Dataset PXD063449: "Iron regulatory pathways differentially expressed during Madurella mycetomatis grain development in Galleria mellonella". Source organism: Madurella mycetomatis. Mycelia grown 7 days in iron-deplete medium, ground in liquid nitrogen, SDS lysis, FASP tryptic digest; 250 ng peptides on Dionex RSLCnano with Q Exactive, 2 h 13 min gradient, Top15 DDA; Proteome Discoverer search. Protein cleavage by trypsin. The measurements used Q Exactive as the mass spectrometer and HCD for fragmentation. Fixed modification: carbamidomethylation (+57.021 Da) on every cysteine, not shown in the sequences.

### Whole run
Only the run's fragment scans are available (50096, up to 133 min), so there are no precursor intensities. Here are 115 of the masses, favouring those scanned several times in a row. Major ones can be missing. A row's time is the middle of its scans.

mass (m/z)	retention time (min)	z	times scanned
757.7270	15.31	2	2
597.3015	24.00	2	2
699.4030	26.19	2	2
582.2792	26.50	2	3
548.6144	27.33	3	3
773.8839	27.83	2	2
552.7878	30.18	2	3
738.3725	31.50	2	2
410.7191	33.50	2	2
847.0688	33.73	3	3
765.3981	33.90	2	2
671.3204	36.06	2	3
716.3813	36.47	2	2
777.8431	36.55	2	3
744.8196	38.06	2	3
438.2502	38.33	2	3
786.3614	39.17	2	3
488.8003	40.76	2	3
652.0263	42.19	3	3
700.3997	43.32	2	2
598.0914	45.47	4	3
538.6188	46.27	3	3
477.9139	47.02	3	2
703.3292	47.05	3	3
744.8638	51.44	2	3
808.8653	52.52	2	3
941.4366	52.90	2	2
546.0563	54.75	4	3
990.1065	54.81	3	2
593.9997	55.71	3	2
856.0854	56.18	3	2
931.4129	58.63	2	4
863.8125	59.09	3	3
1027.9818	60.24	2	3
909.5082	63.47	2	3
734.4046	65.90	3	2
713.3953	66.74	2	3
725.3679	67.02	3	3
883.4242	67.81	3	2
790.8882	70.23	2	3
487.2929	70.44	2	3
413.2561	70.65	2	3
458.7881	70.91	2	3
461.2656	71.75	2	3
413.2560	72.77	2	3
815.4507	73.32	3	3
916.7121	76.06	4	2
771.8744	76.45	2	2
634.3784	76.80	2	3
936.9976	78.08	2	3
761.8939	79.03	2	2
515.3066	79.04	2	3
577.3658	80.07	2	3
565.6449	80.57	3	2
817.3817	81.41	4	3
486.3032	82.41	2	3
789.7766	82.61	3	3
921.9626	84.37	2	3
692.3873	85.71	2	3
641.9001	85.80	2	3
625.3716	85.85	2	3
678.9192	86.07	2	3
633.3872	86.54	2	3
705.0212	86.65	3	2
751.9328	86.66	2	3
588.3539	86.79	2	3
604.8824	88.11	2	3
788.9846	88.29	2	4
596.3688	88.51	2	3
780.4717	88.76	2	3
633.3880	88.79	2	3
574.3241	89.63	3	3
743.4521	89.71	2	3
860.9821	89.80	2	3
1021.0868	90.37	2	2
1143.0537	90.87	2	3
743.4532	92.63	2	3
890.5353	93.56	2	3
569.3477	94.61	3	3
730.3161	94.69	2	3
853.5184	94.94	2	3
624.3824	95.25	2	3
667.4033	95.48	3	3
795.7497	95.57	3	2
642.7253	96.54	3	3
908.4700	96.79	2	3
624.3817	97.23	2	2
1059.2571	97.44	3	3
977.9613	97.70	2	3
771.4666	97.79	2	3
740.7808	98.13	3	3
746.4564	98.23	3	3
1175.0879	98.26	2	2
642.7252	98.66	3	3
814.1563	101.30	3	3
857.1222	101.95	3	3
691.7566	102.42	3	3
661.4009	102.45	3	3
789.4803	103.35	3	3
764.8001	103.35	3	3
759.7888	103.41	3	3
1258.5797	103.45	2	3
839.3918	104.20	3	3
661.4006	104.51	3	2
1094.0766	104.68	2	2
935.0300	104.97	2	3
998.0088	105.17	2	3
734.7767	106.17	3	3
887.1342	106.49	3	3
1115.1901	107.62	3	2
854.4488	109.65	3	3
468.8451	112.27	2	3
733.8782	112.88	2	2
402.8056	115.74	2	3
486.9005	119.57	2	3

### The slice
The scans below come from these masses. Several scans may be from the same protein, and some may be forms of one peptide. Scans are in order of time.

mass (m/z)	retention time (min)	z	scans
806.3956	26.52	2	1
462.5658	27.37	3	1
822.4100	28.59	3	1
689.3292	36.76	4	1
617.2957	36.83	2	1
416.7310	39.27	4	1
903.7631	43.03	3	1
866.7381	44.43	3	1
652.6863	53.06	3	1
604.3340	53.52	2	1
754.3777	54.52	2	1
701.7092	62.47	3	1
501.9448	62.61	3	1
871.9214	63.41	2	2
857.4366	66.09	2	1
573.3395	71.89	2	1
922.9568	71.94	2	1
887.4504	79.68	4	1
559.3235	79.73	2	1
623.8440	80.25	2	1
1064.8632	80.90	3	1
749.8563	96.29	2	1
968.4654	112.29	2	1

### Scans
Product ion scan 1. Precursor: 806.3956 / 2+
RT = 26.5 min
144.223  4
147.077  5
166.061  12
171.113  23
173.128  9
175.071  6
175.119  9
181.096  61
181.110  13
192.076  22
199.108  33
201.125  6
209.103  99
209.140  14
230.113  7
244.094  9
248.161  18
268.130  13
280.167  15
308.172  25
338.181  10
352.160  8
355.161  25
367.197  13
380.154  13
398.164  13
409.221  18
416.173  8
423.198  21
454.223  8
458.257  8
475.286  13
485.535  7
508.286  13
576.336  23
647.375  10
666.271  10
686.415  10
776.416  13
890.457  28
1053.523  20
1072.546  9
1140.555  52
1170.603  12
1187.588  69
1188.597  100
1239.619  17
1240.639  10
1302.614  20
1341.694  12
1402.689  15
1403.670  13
Peaks accounted for: 248.161: y2 +TK, 475.286: y4 +QV, 576.336: y5 +T, 647.375: y6 +A, 776.416: y7 +E, 890.457: y8 +N, 1053.523: y9 +Y, 1140.555: y10 +S, 1239.619: y11 +V, 175.071: b2 +SS, 458.257: y4-NH3, 355.161: b4-H2O, 147.077: a2
Likeliest peptide: SSPTVSYNEATQVTK - confident
From: Aminopeptidase (MMYC01_204192, A0A175W353)

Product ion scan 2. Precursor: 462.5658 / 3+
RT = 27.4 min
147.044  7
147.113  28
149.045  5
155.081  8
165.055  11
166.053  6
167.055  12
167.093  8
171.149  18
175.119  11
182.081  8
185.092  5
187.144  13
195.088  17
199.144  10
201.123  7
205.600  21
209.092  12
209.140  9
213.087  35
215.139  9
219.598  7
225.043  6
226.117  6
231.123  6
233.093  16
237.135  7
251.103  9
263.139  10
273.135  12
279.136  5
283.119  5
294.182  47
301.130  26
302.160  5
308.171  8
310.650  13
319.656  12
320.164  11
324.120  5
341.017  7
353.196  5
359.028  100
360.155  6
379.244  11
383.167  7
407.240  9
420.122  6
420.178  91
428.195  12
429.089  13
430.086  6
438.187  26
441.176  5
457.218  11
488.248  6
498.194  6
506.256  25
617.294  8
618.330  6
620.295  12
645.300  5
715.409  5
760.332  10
Peaks accounted for: 147.113: y1 +K, 294.182: y2 +F, 506.256: y4 +PD, 301.130: b2 +HY, 438.187: b3 +H, 219.598: b3++, 319.656: b5++ +VT, 620.295: b10++, 488.248: y4-H2O, 617.294: y5-H2O, 283.119: b2-H2O, 420.178: b3-H2O, 310.650: b5-H2O++, 273.135: a2, 360.155: int(PDF)
Likeliest peptide: HYHVTLEPDFK - confident
From: Aminopeptidase (MMYC01_204192, A0A175W353)

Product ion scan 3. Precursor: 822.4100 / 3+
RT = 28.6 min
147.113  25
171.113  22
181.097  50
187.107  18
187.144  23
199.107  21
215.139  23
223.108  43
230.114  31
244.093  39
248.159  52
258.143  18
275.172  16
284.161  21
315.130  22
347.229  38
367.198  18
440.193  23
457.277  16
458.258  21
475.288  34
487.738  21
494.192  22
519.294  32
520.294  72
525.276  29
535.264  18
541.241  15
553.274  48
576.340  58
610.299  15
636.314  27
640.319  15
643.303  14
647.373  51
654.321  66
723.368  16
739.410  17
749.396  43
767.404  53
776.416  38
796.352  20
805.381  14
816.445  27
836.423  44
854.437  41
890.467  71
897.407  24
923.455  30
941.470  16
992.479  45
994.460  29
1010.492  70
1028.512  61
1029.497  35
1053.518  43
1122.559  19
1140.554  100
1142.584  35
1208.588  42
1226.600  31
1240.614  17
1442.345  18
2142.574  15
Compared with scan 1, this peptide measures about 853.43 Da heavier. Recurring here: that scan's y2, y4, y5, y6, y7, y9 and y10.
Peaks accounted for: 147.113: y1 +K, 248.159: y2 +T, 347.229: y3 +V, 475.288: y4 +Q, 576.340: y5 +T, 647.373: y6 +A, 776.416: y7 +E, 1053.518: y9 +YN, 1140.554: y10 +S, 215.139: b2 +IT, 553.274: b6, 654.321: b7 +T, 767.404: b8 +I, 854.437: b9 +S, 941.470: b10 +S, 1226.600: b13 +SPT, 457.277: y4-H2O, 458.258: y4-NH3, 284.161: b3-H2O, 535.264: b6-H2O, 636.314: b7-H2O, 749.396: b8-H2O, 836.423: b9-H2O, 923.455: b10-H2O, 1010.492: b11-H2O, 1208.588: b13-H2O, 187.144: a2, 525.276: a6, 739.410: a8, 171.113: int(PT-CO), 181.097: int(PT-H2O), 187.107: int(VS), 199.107: int(PT), 230.114: int(TQ), 244.093: int(NE), 315.130: int(NEA), 494.192: int(SYNE)
Likeliest peptide: ITSGGHTISSSPTVSYNEATQVTK - confident
From: Aminopeptidase (MMYC01_204192, A0A175W353)

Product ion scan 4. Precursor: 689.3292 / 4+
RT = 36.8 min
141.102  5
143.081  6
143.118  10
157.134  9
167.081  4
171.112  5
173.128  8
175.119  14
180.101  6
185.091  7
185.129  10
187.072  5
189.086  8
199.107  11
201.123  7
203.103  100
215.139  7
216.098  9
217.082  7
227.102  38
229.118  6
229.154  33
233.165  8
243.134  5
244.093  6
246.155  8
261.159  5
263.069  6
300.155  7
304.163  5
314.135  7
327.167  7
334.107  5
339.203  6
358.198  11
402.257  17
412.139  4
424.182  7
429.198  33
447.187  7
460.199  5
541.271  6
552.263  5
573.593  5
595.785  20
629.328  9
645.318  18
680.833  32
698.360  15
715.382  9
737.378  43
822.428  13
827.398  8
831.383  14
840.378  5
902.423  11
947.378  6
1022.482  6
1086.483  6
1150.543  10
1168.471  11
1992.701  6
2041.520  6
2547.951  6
Peaks accounted for: 175.119: y1 +R, 402.257: y3 +AR, 715.382: y6 +PTD, 358.198: y6++, 552.263: y9++ +QME, 595.785: y10++ +S, 645.318: y11++ +V, 680.833: y12++ +A, 737.378: y13++ +L, 822.428: y15++ +GI, 189.086: b2 +ST, 1168.471: b11, 698.360: y6-NH3, 827.398: y7-NH3, 1086.483: y9-NH3, 300.155: int(EGI), 314.135: int(PTD), 541.271: int(PTDAR)
Likeliest peptide: STYKNEDGSEGILAVSQMEPTDARR - probable
From: Aminopeptidase (MMYC01_204192, A0A175W353)

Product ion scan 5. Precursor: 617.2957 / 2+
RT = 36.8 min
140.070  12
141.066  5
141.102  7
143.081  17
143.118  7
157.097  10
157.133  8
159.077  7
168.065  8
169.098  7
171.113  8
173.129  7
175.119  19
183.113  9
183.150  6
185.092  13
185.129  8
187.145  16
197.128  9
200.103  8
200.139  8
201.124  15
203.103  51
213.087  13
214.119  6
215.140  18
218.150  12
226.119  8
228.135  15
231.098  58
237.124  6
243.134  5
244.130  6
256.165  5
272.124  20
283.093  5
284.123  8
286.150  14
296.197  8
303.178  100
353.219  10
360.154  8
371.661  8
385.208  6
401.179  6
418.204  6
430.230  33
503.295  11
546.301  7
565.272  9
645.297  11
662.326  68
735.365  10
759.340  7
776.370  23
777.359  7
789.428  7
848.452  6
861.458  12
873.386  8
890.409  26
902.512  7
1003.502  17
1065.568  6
Peaks accounted for: 175.119: y1 +R, 303.178: y2 +Q, 418.204: y3 +D, 565.272: y4 +F, 662.326: y5 +P, 776.370: y6 +N, 890.409: y7 +N, 1003.502: y8 +L, 231.098: b2 +TE, 286.150: y2-NH3, 401.179: y3-NH3, 645.297: y5-NH3, 759.340: y6-NH3, 873.386: y7-NH3, 213.087: b2-H2O, 203.103: a2, 200.139: int(LN-CO), 215.140: int(EL-CO), 228.135: int(LN), 243.134: int(EL), 360.154: int(PFD)
Likeliest peptide: TELNNPFDQR - confident
From: Lysine--tRNA ligase (MMYC01_200066, A0A150ASN7)

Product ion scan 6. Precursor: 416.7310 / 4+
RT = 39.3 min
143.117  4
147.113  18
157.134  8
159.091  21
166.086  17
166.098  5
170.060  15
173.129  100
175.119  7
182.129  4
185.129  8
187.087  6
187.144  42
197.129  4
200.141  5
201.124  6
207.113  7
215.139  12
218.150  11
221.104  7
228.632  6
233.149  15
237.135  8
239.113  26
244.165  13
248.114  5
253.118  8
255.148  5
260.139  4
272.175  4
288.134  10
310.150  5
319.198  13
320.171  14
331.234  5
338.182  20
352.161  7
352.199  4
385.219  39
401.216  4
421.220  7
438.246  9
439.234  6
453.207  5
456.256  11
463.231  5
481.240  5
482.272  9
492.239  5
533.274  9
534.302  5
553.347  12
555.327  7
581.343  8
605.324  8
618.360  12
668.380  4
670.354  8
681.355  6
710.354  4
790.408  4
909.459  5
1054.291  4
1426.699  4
Peaks accounted for: 147.113: y1 +K, 218.150: y2 +A, 319.198: y3 +T, 456.256: y4 +H, 228.632: y4++, 555.327: y5 +V, 670.354: y6 +D, 201.124: b2 +SI, 200.141: y2-H2O, 438.246: y4-H2O, 439.234: y4-NH3, 173.129: a2, 310.150: int(HTA), 320.171: int(SLH-H2O), 338.182: int(SLH), 352.161: int(DVH), 352.199: int(LHT), 453.207: int(DVHT), 481.240: int(HTLE)
Likeliest peptide: SISLHTLELDVHTAK - confident
From: Aminopeptidase (MMYC01_204192, A0A175W353)

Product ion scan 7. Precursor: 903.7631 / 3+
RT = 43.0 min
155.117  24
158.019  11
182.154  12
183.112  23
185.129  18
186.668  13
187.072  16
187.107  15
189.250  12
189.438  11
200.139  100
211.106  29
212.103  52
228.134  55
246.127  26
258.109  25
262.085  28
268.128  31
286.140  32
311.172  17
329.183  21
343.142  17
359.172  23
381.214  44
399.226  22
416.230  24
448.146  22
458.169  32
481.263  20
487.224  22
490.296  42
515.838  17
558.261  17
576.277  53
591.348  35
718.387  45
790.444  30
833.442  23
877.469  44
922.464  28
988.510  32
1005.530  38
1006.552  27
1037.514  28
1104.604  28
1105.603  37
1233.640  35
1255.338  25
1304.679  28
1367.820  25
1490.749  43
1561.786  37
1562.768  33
Peaks accounted for: 490.296: y5, 591.348: y6 +T, 790.444: y8 +AQ, 877.469: y9 +S, 1005.530: y10 +Q, 1104.604: y11 +V, 1233.640: y12 +E, 1304.679: y13 +A, 1490.749: y15 +GE, 1561.786: y16 +A, 228.134: b2 +NL, 329.183: b3 +T, 988.510: y10-NH3, 211.106: b2-NH3, 311.172: b3-H2O, 200.139: a2, 258.109: int(AGE), 286.140: int(DVA), 1105.603: y11 M+1
Likeliest peptide: NLTCLSNMDVAGEAEVQSAQTGGTKK - probable
From: Aminopeptidase (MMYC01_204192, A0A175W353)

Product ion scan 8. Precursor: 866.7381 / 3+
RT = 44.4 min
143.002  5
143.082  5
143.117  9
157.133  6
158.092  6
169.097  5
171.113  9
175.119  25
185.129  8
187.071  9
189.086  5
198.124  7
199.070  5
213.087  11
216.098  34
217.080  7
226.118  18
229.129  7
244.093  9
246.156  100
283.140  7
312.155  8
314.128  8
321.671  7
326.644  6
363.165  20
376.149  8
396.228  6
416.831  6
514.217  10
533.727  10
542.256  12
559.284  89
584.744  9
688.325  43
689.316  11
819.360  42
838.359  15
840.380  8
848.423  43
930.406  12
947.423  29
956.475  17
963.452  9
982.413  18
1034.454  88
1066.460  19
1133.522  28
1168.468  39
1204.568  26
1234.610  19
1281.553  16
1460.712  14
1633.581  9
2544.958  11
Relative to scan 4, the neutral mass is about 156.10 Da lighter. Recurring here: scan 4's b2, b11 and y1. Shifted by that mass: that scan's y3 to 246.156 (y2 here), y6 to 559.284 (y5 here).
Peaks accounted for: 175.119: y1 +R, 246.156: y2 +A, 559.284: y5 +PTD, 688.325: y6 +E, 819.360: y7 +M, 947.423: y8 +Q, 1034.454: y9 +S, 1133.522: y10 +V, 1204.568: y11 +A, 189.086: b2 +ST, 838.359: b7, 982.413: b9 +GS, 1168.468: b11 +EG, 584.744: b11++, 1281.553: b12 +I, 158.092: y1-NH3, 229.129: y2-NH3, 542.256: y5-NH3, 930.406: y8-NH3, 689.316: b13-NH3++, 143.117: int(GI-CO), 157.133: int(LA-CO), 171.113: int(GI), 185.129: int(LA), 187.071: int(EG), 199.070: int(SE-H2O), 216.098: int(SQ), 217.080: int(SE), 244.093: int(NE)
Likeliest peptide: STYKNEDGSEGILAVSQMEPTDAR - confident
From: Aminopeptidase (MMYC01_204192, A0A175W353)

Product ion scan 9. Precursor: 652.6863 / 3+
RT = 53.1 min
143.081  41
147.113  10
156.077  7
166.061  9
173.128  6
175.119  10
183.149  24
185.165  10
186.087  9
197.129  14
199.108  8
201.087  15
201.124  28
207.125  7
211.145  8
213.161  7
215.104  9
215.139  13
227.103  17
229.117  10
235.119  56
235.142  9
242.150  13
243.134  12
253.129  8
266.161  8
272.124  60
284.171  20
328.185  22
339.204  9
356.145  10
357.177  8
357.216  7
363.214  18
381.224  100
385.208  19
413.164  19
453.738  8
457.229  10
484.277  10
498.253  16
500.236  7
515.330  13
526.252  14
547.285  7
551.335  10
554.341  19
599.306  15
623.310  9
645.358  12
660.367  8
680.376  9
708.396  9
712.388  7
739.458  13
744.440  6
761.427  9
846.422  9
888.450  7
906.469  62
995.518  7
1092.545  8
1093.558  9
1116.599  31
Peaks accounted for: 147.113: y1 +K, 284.171: y2 +H, 381.224: y3 +P, 551.335: y5 +GI, 680.376: y6 +E, 906.469: y8 +PE, 453.738: y8++, 1116.599: y10 +PL, 143.081: b2 +AA, 272.124: b3 +E, 385.208: b4 +L, 484.277: b5 +V, 599.306: b6 +D, 712.388: b7 +I, 266.161: y2-H2O, 363.214: y3-H2O, 888.450: y8-H2O, 357.216: a4, 183.149: int(PL-CO), 185.165: int(LV-CO), 199.108: int(PE-CO), 201.087: int(AE), 201.124: int(DI-CO), 207.125: int(PH-CO), 211.145: int(PL), 213.161: int(LV), 215.104: int(VD), 215.139: int(EL-CO), 227.103: int(PE), 229.117: int(DI), 235.119: int(PH), 242.150: int(IQ), 243.134: int(EL), 328.185: int(LVD), 339.204: int(IQP), 356.145: int(PEE), 357.177: int(DIQ), 413.164: int(PEEG), 457.229: int(ELVD), 526.252: int(PEEGI)
Likeliest peptide: AAELVDIQPLPEEGIPHK - confident
From: Lysine--tRNA ligase (MMYC01_200066, A0A150ASN7)

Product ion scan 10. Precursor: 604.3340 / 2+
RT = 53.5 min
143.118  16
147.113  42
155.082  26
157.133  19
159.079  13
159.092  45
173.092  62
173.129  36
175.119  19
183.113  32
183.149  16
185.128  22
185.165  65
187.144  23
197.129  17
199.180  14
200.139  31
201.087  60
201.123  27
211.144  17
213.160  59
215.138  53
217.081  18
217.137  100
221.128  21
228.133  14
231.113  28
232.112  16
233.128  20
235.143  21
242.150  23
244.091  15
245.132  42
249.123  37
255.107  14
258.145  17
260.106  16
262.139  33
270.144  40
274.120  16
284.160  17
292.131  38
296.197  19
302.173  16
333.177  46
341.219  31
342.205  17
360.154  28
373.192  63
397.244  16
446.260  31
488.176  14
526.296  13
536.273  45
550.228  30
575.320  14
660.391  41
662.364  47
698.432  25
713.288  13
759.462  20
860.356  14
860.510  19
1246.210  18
Peaks accounted for: 147.113: y1 +K, 262.139: y2 +D, 333.177: y3 +A, 446.260: y4 +I, 660.391: y6 +TL, 759.462: y7 +V, 860.510: y8 +T, 201.087: b2 +AE, 173.092: a2
Likeliest peptide: AEFTVTLIADK - confident
From: Aminopeptidase (MMYC01_204192, A0A175W353)

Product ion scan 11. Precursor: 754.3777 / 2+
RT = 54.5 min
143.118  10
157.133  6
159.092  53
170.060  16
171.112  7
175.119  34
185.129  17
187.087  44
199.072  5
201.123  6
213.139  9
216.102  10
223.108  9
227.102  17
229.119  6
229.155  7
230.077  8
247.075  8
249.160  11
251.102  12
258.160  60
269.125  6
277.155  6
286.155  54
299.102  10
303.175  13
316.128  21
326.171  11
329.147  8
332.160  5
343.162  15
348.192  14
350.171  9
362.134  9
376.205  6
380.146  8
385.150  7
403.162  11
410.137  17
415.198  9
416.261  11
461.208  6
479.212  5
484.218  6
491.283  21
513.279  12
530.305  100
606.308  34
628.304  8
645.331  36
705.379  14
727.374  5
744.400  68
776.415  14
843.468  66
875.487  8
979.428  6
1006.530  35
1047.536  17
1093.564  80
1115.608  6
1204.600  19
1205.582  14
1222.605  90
Peaks accounted for: 175.119: y1 +R, 303.175: y2 +Q, 416.261: y3 +L, 530.305: y4 +N, 645.331: y5 +D, 744.400: y6 +V, 843.468: y7 +V, 1006.530: y8 +Y, 1093.564: y9 +S, 1222.605: y10 +E, 286.155: b2 +VW, 415.198: b3 +E, 1205.582: b10, 513.279: y4-NH3, 628.304: y5-NH3, 727.374: y6-NH3, 1204.600: y10-H2O, 484.218: b4-H2O, 258.160: a2, 223.108: int(SY-CO), 230.077: int(DN), 251.102: int(SY), 316.128: int(WE), 329.147: int(VDN), 332.160: int(SYV-H2O), 343.162: int(DNL), 350.171: int(SYV), 362.134: int(ESY-H2O), 380.146: int(ESY), 385.150: int(WES-H2O), 403.162: int(WES), 479.212: int(ESYV), 159.092: Imm-W
Likeliest peptide: VWESYVVDNLQR - confident
From: Aminopeptidase (MMYC01_204192, A0A175W353)

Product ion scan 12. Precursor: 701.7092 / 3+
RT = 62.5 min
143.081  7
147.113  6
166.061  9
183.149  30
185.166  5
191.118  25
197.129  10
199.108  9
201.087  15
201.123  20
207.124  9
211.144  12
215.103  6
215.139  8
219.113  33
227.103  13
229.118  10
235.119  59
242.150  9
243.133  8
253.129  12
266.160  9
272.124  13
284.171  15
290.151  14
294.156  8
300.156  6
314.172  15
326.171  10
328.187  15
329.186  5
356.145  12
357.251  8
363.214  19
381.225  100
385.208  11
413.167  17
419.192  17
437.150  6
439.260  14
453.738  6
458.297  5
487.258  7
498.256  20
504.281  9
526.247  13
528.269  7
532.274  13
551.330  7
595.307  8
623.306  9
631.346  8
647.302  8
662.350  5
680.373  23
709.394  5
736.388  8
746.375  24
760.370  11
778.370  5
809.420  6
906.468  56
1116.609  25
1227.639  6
Relative to scan 9, the neutral mass is about 147.07 Da heavier. Shared peaks include that scan's y1, y2, y3, y5, y6, y8, y8++ and y10. Moved by the same mass: scan 9's b2 to 290.151 (b3 here), b3 to 419.192 (b4 here), b4 to 532.274 (b5 here), b5 to 631.346 (b6 here), b6 to 746.375 (b7 here).
Peaks accounted for: 147.113: y1 +K, 284.171: y2 +H, 381.225: y3 +P, 191.118: y3++, 551.330: y5 +GI, 680.373: y6 +E, 809.420: y7 +E, 906.468: y8 +P, 453.738: y8++, 1116.609: y10 +PL, 219.113: b2 +FA, 290.151: b3 +A, 419.192: b4 +E, 532.274: b5 +L, 631.346: b6 +V, 746.375: b7 +D, 266.160: y2-H2O, 363.214: y3-H2O, 1227.639: y11-NH3, 504.281: a5, 143.081: int(AA), 183.149: int(PL-CO), 199.108: int(PE-CO), 201.087: int(AE), 201.123: int(DI-CO), 207.124: int(PH-CO), 211.144: int(PL), 215.103: int(VD), 215.139: int(EL-CO), 227.103: int(PE), 229.118: int(DI), 235.119: int(PH), 242.150: int(IQ), 243.133: int(EL), 272.124: int(AAE), 300.156: int(EGI), 314.172: int(AEL), 328.187: int(LVD), 356.145: int(PEE), 385.208: int(AAEL), 413.167: int(PEEG), 526.247: int(PEEGI), 623.306: int(PLPEEG)
Likeliest peptide: FAAELVDIQPLPEEGIPHK - confident
From: Lysine--tRNA ligase (MMYC01_200066, A0A150ASN7)

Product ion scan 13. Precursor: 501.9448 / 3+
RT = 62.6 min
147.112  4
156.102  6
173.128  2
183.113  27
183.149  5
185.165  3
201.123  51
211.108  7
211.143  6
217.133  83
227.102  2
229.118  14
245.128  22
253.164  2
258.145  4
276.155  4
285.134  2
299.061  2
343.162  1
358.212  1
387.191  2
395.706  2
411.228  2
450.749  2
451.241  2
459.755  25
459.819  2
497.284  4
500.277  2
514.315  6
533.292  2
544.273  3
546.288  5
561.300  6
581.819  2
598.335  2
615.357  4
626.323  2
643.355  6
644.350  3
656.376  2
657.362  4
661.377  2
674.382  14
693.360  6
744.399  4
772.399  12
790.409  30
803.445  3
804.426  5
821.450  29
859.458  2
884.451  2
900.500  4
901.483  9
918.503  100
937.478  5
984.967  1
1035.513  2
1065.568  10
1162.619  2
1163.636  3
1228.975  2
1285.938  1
Peaks accounted for: 147.112: y1 +K, 276.155: y2 +E, 561.300: y4 +RE, 674.382: y5 +L, 821.450: y6 +F, 411.228: y6++, 918.503: y7 +P, 459.755: y7++, 1065.568: y8 +F, 533.292: y8++, 1162.619: y9 +P, 581.819: y9++, 229.118: b2 +EV, 258.145: y2-H2O, 387.191: y3-H2O, 544.273: y4-NH3, 656.376: y5-H2O, 657.362: y5-NH3, 803.445: y6-H2O, 804.426: y6-NH3, 900.500: y7-H2O, 901.483: y7-NH3, 450.749: y7-H2O++, 451.241: y7-NH3++, 211.108: b2-H2O, 201.123: a2, 183.149: int(LP-CO), 211.143: int(LP), 217.133: int(PF-CO), 245.128: int(PF), 358.212: int(LPF), 514.315: int(PFLR), 643.355: int(PFLRE), 772.399: int(PFLREE)
Likeliest peptide: EVLPFPFLREEK - confident
From: Lysine--tRNA ligase (MMYC01_200066, A0A150ASN7)

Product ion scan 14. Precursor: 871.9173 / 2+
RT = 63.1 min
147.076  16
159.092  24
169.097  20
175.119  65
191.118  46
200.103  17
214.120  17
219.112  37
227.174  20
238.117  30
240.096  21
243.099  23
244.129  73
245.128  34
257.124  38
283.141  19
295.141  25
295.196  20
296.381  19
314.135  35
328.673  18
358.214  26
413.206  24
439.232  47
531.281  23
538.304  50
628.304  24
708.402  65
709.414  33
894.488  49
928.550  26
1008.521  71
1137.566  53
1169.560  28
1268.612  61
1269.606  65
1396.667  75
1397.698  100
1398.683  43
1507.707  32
Peaks accounted for: 175.119: y1 +R, 439.232: y3 +TY, 538.304: y4 +V, 708.402: y6 +GL, 894.488: y7 +W, 1008.521: y8 +N, 1137.566: y9 +E, 1268.612: y10 +M, 1396.667: y12 +GA, 219.112: b2 +FA, 1507.707: y13-NH3, 191.118: a2, 200.103: int(AQ), 257.124: int(AQG), 159.092: Imm-W, 1269.606: y10 M+1
Likeliest peptide: FAQGAMENWGLVTYR - confident
From: Aminopeptidase (MMYC01_204192, A0A175W353)

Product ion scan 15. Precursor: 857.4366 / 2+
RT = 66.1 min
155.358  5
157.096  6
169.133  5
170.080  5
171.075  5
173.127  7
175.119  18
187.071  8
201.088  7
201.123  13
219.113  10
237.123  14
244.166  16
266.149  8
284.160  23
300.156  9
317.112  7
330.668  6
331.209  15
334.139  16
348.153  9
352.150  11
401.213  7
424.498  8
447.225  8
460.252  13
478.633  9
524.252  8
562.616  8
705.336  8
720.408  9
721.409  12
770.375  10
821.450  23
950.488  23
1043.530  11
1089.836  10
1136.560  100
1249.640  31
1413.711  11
Peaks accounted for: 175.119: y1 +R, 331.209: y3 +GV, 460.252: y4 +E, 720.408: y6 +FL, 821.450: y7 +T, 950.488: y8 +E, 1136.560: y10 +GE, 1249.640: y11 +L, 201.123: b2 +IS, 284.160: b3-H2O, 447.225: b4-H2O, 173.127: a2, 157.096: int(GV), 187.071: int(GE), 300.156: int(LGE), 334.139: int(STY-H2O), 352.150: int(STY)
Likeliest peptide: ISTYLGEETFLEGVR - confident
From: Aminopeptidase (MMYC01_204192, A0A175W353)

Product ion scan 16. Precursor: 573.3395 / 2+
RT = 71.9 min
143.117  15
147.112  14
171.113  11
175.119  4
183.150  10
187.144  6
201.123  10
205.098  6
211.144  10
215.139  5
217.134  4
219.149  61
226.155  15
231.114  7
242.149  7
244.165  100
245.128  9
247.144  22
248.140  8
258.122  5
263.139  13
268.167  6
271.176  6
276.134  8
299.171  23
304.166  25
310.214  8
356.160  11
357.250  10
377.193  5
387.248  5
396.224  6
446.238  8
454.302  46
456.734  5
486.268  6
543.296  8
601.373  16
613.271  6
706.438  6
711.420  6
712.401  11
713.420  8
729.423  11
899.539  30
Peaks accounted for: 147.112: y1 +K, 244.165: y2 +P, 357.250: y3 +L, 454.302: y4 +P, 601.373: y5 +F, 729.423: y6 +Q, 899.539: y8 +GI, 247.144: b2 +VF, 304.166: b3 +G, 226.155: y2-H2O, 712.401: y6-NH3, 219.149: a2, 143.117: int(GI-CO), 171.113: int(GI), 183.150: int(PL-CO), 205.098: int(FG), 211.144: int(PL), 217.134: int(FP-CO), 242.149: int(IQ), 245.128: int(FP), 248.140: int(QF-CO), 276.134: int(QF), 299.171: int(GIQ), 446.238: int(FGIQ), 486.268: int(IQFP)
Likeliest peptide: VFGIQFPLPK - confident
From: Aminopeptidase (MMYC01_204192, A0A175W353)

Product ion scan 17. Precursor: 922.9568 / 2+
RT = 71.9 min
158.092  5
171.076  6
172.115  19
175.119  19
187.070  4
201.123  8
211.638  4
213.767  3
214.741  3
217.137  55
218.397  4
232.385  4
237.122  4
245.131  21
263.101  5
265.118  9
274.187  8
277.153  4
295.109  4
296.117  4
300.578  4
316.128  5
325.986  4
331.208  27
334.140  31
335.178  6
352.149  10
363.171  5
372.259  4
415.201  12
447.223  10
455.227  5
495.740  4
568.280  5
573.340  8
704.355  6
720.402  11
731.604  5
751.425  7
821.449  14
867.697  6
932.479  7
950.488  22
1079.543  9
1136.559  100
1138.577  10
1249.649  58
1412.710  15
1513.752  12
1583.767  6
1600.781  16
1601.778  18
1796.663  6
Against scan 15, this peptide measures about 131.04 Da heavier. Shared peaks include that scan's y1, y3, y6, y7, y8, y10 and y11.
Peaks accounted for: 175.119: y1 +R, 274.187: y2 +V, 331.208: y3 +G, 573.340: y5 +LE, 720.402: y6 +F, 821.449: y7 +T, 950.488: y8 +E, 1079.543: y9 +E, 1136.559: y10 +G, 1249.649: y11 +L, 1412.710: y12 +Y, 1513.752: y13 +T, 1600.781: y14 +S, 245.131: b2 +MI, 158.092: y1-NH3, 932.479: y8-H2O, 1583.767: y14-NH3, 415.201: b4-H2O, 217.137: a2, 187.070: int(GE), 201.123: int(IS), 237.122: int(TY-CO), 265.118: int(TY), 277.153: int(YL), 334.140: int(STY-H2O), 352.149: int(STY), 447.223: int(FLEG), 1601.778: y14 M+1
Likeliest peptide: MISTYLGEETFLEGVR - confident
From: Aminopeptidase (MMYC01_204192, A0A175W353)

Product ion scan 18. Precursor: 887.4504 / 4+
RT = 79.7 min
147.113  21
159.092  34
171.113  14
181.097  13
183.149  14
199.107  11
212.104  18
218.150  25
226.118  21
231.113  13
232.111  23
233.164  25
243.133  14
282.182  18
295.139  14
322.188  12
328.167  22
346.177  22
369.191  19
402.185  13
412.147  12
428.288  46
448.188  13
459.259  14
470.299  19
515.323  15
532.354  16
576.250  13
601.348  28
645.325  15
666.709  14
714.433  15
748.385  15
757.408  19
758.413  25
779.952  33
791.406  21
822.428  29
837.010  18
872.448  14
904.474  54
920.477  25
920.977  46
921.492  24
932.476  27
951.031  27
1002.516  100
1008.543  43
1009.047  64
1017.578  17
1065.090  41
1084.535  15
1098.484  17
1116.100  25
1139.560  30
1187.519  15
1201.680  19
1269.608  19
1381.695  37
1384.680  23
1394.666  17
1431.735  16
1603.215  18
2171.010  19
Peaks accounted for: 147.113: y1 +K, 218.150: y2 +A, 428.288: y4 +PL, 515.323: y5 +S, 1002.516: y9, 1139.560: y10 +H, 1381.695: y12 +LE, 920.477: y16++, 470.299: b4, 757.408: b7 +TGE, 904.474: b8 +F, 1017.578: b9 +I, 282.182: int(PLA), 328.167: int(PTF-H2O), 346.177: int(PTF), 448.188: int(STCV), 459.259: int(PTFI), 920.977: y16++ M+1
Likeliest peptide: IDKLTGEFIESTCVNPTFILEHPQMMSPLAK - probable
From: Lysine--tRNA ligase (MMYC01_200066, A0A150ASN7)

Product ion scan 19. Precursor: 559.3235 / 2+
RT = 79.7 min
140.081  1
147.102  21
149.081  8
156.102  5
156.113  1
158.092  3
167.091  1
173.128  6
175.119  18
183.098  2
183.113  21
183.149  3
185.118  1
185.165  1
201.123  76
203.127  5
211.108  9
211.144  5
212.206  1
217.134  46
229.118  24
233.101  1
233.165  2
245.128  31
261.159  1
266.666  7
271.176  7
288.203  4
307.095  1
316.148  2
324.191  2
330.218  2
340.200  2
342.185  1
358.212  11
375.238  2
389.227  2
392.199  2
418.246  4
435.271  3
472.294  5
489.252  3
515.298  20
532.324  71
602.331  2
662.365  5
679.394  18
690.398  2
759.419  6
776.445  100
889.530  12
Against scan 13, this peptide measures about 386.18 Da lighter. Recurring here: that scan's b2. Shifted by that mass, divided by the ion's charge: that scan's y4 to 175.119 (y1 here), y5 to 288.203 (y2 here), y6 to 435.271 (y3 here), y7 to 532.324 (y4 here), y7++ to 266.666 (y4++ here).
Peaks accounted for: 175.119: y1 +R, 288.203: y2 +L, 435.271: y3 +F, 532.324: y4 +P, 266.666: y4++, 679.394: y5 +F, 340.200: y5++, 776.445: y6 +P, 889.530: y7 +L, 229.118: b2 +EV, 158.092: y1-NH3, 271.176: y2-NH3, 418.246: y3-NH3, 515.298: y4-NH3, 662.365: y5-NH3, 759.419: y6-NH3, 211.108: b2-H2O, 324.191: b3-H2O, 201.123: a2, 183.149: int(LP-CO), 211.144: int(LP), 217.134: int(PF-CO), 233.165: int(FL-CO), 245.128: int(PF), 261.159: int(FL), 358.212: int(LPF), 392.199: int(FPF), 489.252: int(PFPF), 602.331: int(PFPFL)
Likeliest peptide: EVLPFPFLR - confident
From: Lysine--tRNA ligase (MMYC01_200066, A0A150ASN7)

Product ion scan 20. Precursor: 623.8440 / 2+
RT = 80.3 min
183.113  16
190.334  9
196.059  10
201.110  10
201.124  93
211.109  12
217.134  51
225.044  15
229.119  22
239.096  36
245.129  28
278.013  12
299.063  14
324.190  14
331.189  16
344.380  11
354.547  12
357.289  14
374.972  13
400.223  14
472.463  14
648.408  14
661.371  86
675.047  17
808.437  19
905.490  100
Against scan 19, the neutral mass is about 129.04 Da heavier. Recurring here: that scan's b2. Moved by the same mass, divided by the ion's charge: that scan's y4 to 661.371 (y5 here), y4++ to 331.189 (y5++ here), y5 to 808.437 (y6 here), y6 to 905.490 (y7 here).
Peaks accounted for: 661.371: y5, 331.189: y5++, 808.437: y6 +F, 905.490: y7 +P, 229.119: b2 +EV, 400.223: y3-NH3, 211.109: b2-H2O, 324.190: b3-H2O, 201.124: a2, 217.134: int(PF-CO), 245.129: int(PF)
Likeliest peptide: EVLPFPFLRE - probable
From: Lysine--tRNA ligase (MMYC01_200066, A0A150ASN7)

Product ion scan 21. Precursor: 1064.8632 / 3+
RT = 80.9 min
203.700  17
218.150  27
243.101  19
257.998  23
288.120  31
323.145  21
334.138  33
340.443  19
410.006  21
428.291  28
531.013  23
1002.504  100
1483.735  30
Peaks accounted for: 218.150: y2 +AK, 428.291: y4 +PL, 1002.504: y9, 288.120: int(TGE), 334.138: int(GEF)
Likeliest peptide: LTGEFIESTCVNPTFILEHPQMMSPLAK with an M+2 precursor - possible
From: Lysine--tRNA ligase (MMYC01_200066, A0A150ASN7), if the peptide is right

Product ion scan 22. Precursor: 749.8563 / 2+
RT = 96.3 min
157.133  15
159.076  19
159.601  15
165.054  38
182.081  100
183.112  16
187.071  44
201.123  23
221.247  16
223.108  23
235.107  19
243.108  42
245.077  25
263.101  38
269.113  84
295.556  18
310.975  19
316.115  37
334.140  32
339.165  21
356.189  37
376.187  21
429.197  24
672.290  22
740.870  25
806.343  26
Peaks accounted for: 182.081: y1 +Y, 269.113: y2 +S, 187.071: b2 +AD, 316.115: b3 +E, 429.197: b4 +I, 159.076: a2, 334.140: int(FDA), 356.189: int(INQ), 376.187: int(IFD)
Likeliest peptide: ADEINQIFDAISY - probable
From: Aminopeptidase (MMYC01_204192, A0A175W353)

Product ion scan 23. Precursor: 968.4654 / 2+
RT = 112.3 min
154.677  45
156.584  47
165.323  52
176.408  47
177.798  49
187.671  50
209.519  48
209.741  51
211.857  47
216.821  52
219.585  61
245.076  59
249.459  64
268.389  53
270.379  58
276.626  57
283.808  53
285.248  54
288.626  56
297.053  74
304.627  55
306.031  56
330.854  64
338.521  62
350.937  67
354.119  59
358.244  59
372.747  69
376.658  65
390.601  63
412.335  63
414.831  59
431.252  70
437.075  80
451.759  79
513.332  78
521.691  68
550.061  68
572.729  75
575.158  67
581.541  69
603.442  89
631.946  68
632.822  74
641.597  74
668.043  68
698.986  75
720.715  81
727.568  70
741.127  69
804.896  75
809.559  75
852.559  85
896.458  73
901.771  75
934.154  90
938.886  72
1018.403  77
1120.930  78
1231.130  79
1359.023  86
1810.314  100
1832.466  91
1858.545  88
Peaks accounted for: -
Likeliest peptide: unknown

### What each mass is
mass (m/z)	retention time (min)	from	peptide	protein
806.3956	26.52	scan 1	SSPTVSYNEATQVTK	Aminopeptidase (A0A175W353)
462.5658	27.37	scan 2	HYHVTLEPDFK	Aminopeptidase (A0A175W353)
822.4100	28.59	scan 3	ITSGGHTISSSPTVSYNEATQVTK	Aminopeptidase (A0A175W353)
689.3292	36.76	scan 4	STYKNEDGSEGILAVSQMEPTDARR	Aminopeptidase (A0A175W353)
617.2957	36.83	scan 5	TELNNPFDQR	Lysine--tRNA ligase (A0A150ASN7)
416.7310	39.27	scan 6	SISLHTLELDVHTAK	Aminopeptidase (A0A175W353)
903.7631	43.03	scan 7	NLTCLSNMDVAGEAEVQSAQTGGTKK	Aminopeptidase (A0A175W353)
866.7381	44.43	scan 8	STYKNEDGSEGILAVSQMEPTDAR	Aminopeptidase (A0A175W353)
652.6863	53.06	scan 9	AAELVDIQPLPEEGIPHK	Lysine--tRNA ligase (A0A150ASN7)
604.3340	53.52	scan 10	AEFTVTLIADK	Aminopeptidase (A0A175W353)
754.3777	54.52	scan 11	VWESYVVDNLQR	Aminopeptidase (A0A175W353)
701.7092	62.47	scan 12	FAAELVDIQPLPEEGIPHK	Lysine--tRNA ligase (A0A150ASN7)
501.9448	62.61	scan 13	EVLPFPFLREEK	Lysine--tRNA ligase (A0A150ASN7)
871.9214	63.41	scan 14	FAQGAMENWGLVTYR	Aminopeptidase (A0A175W353)
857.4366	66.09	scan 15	ISTYLGEETFLEGVR	Aminopeptidase (A0A175W353)
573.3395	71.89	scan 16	VFGIQFPLPK	Aminopeptidase (A0A175W353)
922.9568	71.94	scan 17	MISTYLGEETFLEGVR	Aminopeptidase (A0A175W353)
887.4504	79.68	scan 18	IDKLTGEFIESTCVNPTFILEHPQMMSPLAK	Lysine--tRNA ligase (A0A150ASN7)
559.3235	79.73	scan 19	EVLPFPFLR	Lysine--tRNA ligase (A0A150ASN7)
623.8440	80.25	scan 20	EVLPFPFLRE	Lysine--tRNA ligase (A0A150ASN7)
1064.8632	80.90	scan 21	LTGEFIESTCVNPTFILEHPQMMSPLAK with an M+2 precursor (uncertain)	Lysine--tRNA ligase (A0A150ASN7), if the peptide is right
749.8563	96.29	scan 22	ADEINQIFDAISY	Aminopeptidase (A0A175W353)
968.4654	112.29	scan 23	unassigned	-

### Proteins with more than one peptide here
- Scans 1, 2, 3, 4, 6, 7, 8, 10, 11, 14, 15, 16, 17 and 22: 14 peptides of Aminopeptidase (MMYC01_204192, A0A175W353). These scans cover residues 30-40, 60-98, 131-155, 167-203, 267-276, 285-299, 367-378, 398-410 and 419-434 of its 883 residues.
- Scans 5, 9, 12, 13, 18, 19 and 20: 7 peptides of Lysine--tRNA ligase (MMYC01_200066, A0A150ASN7). These scans cover residues 459-489, 515-524, 581-592 and 598-616 of its 616 residues. Scan 21 may belong here too.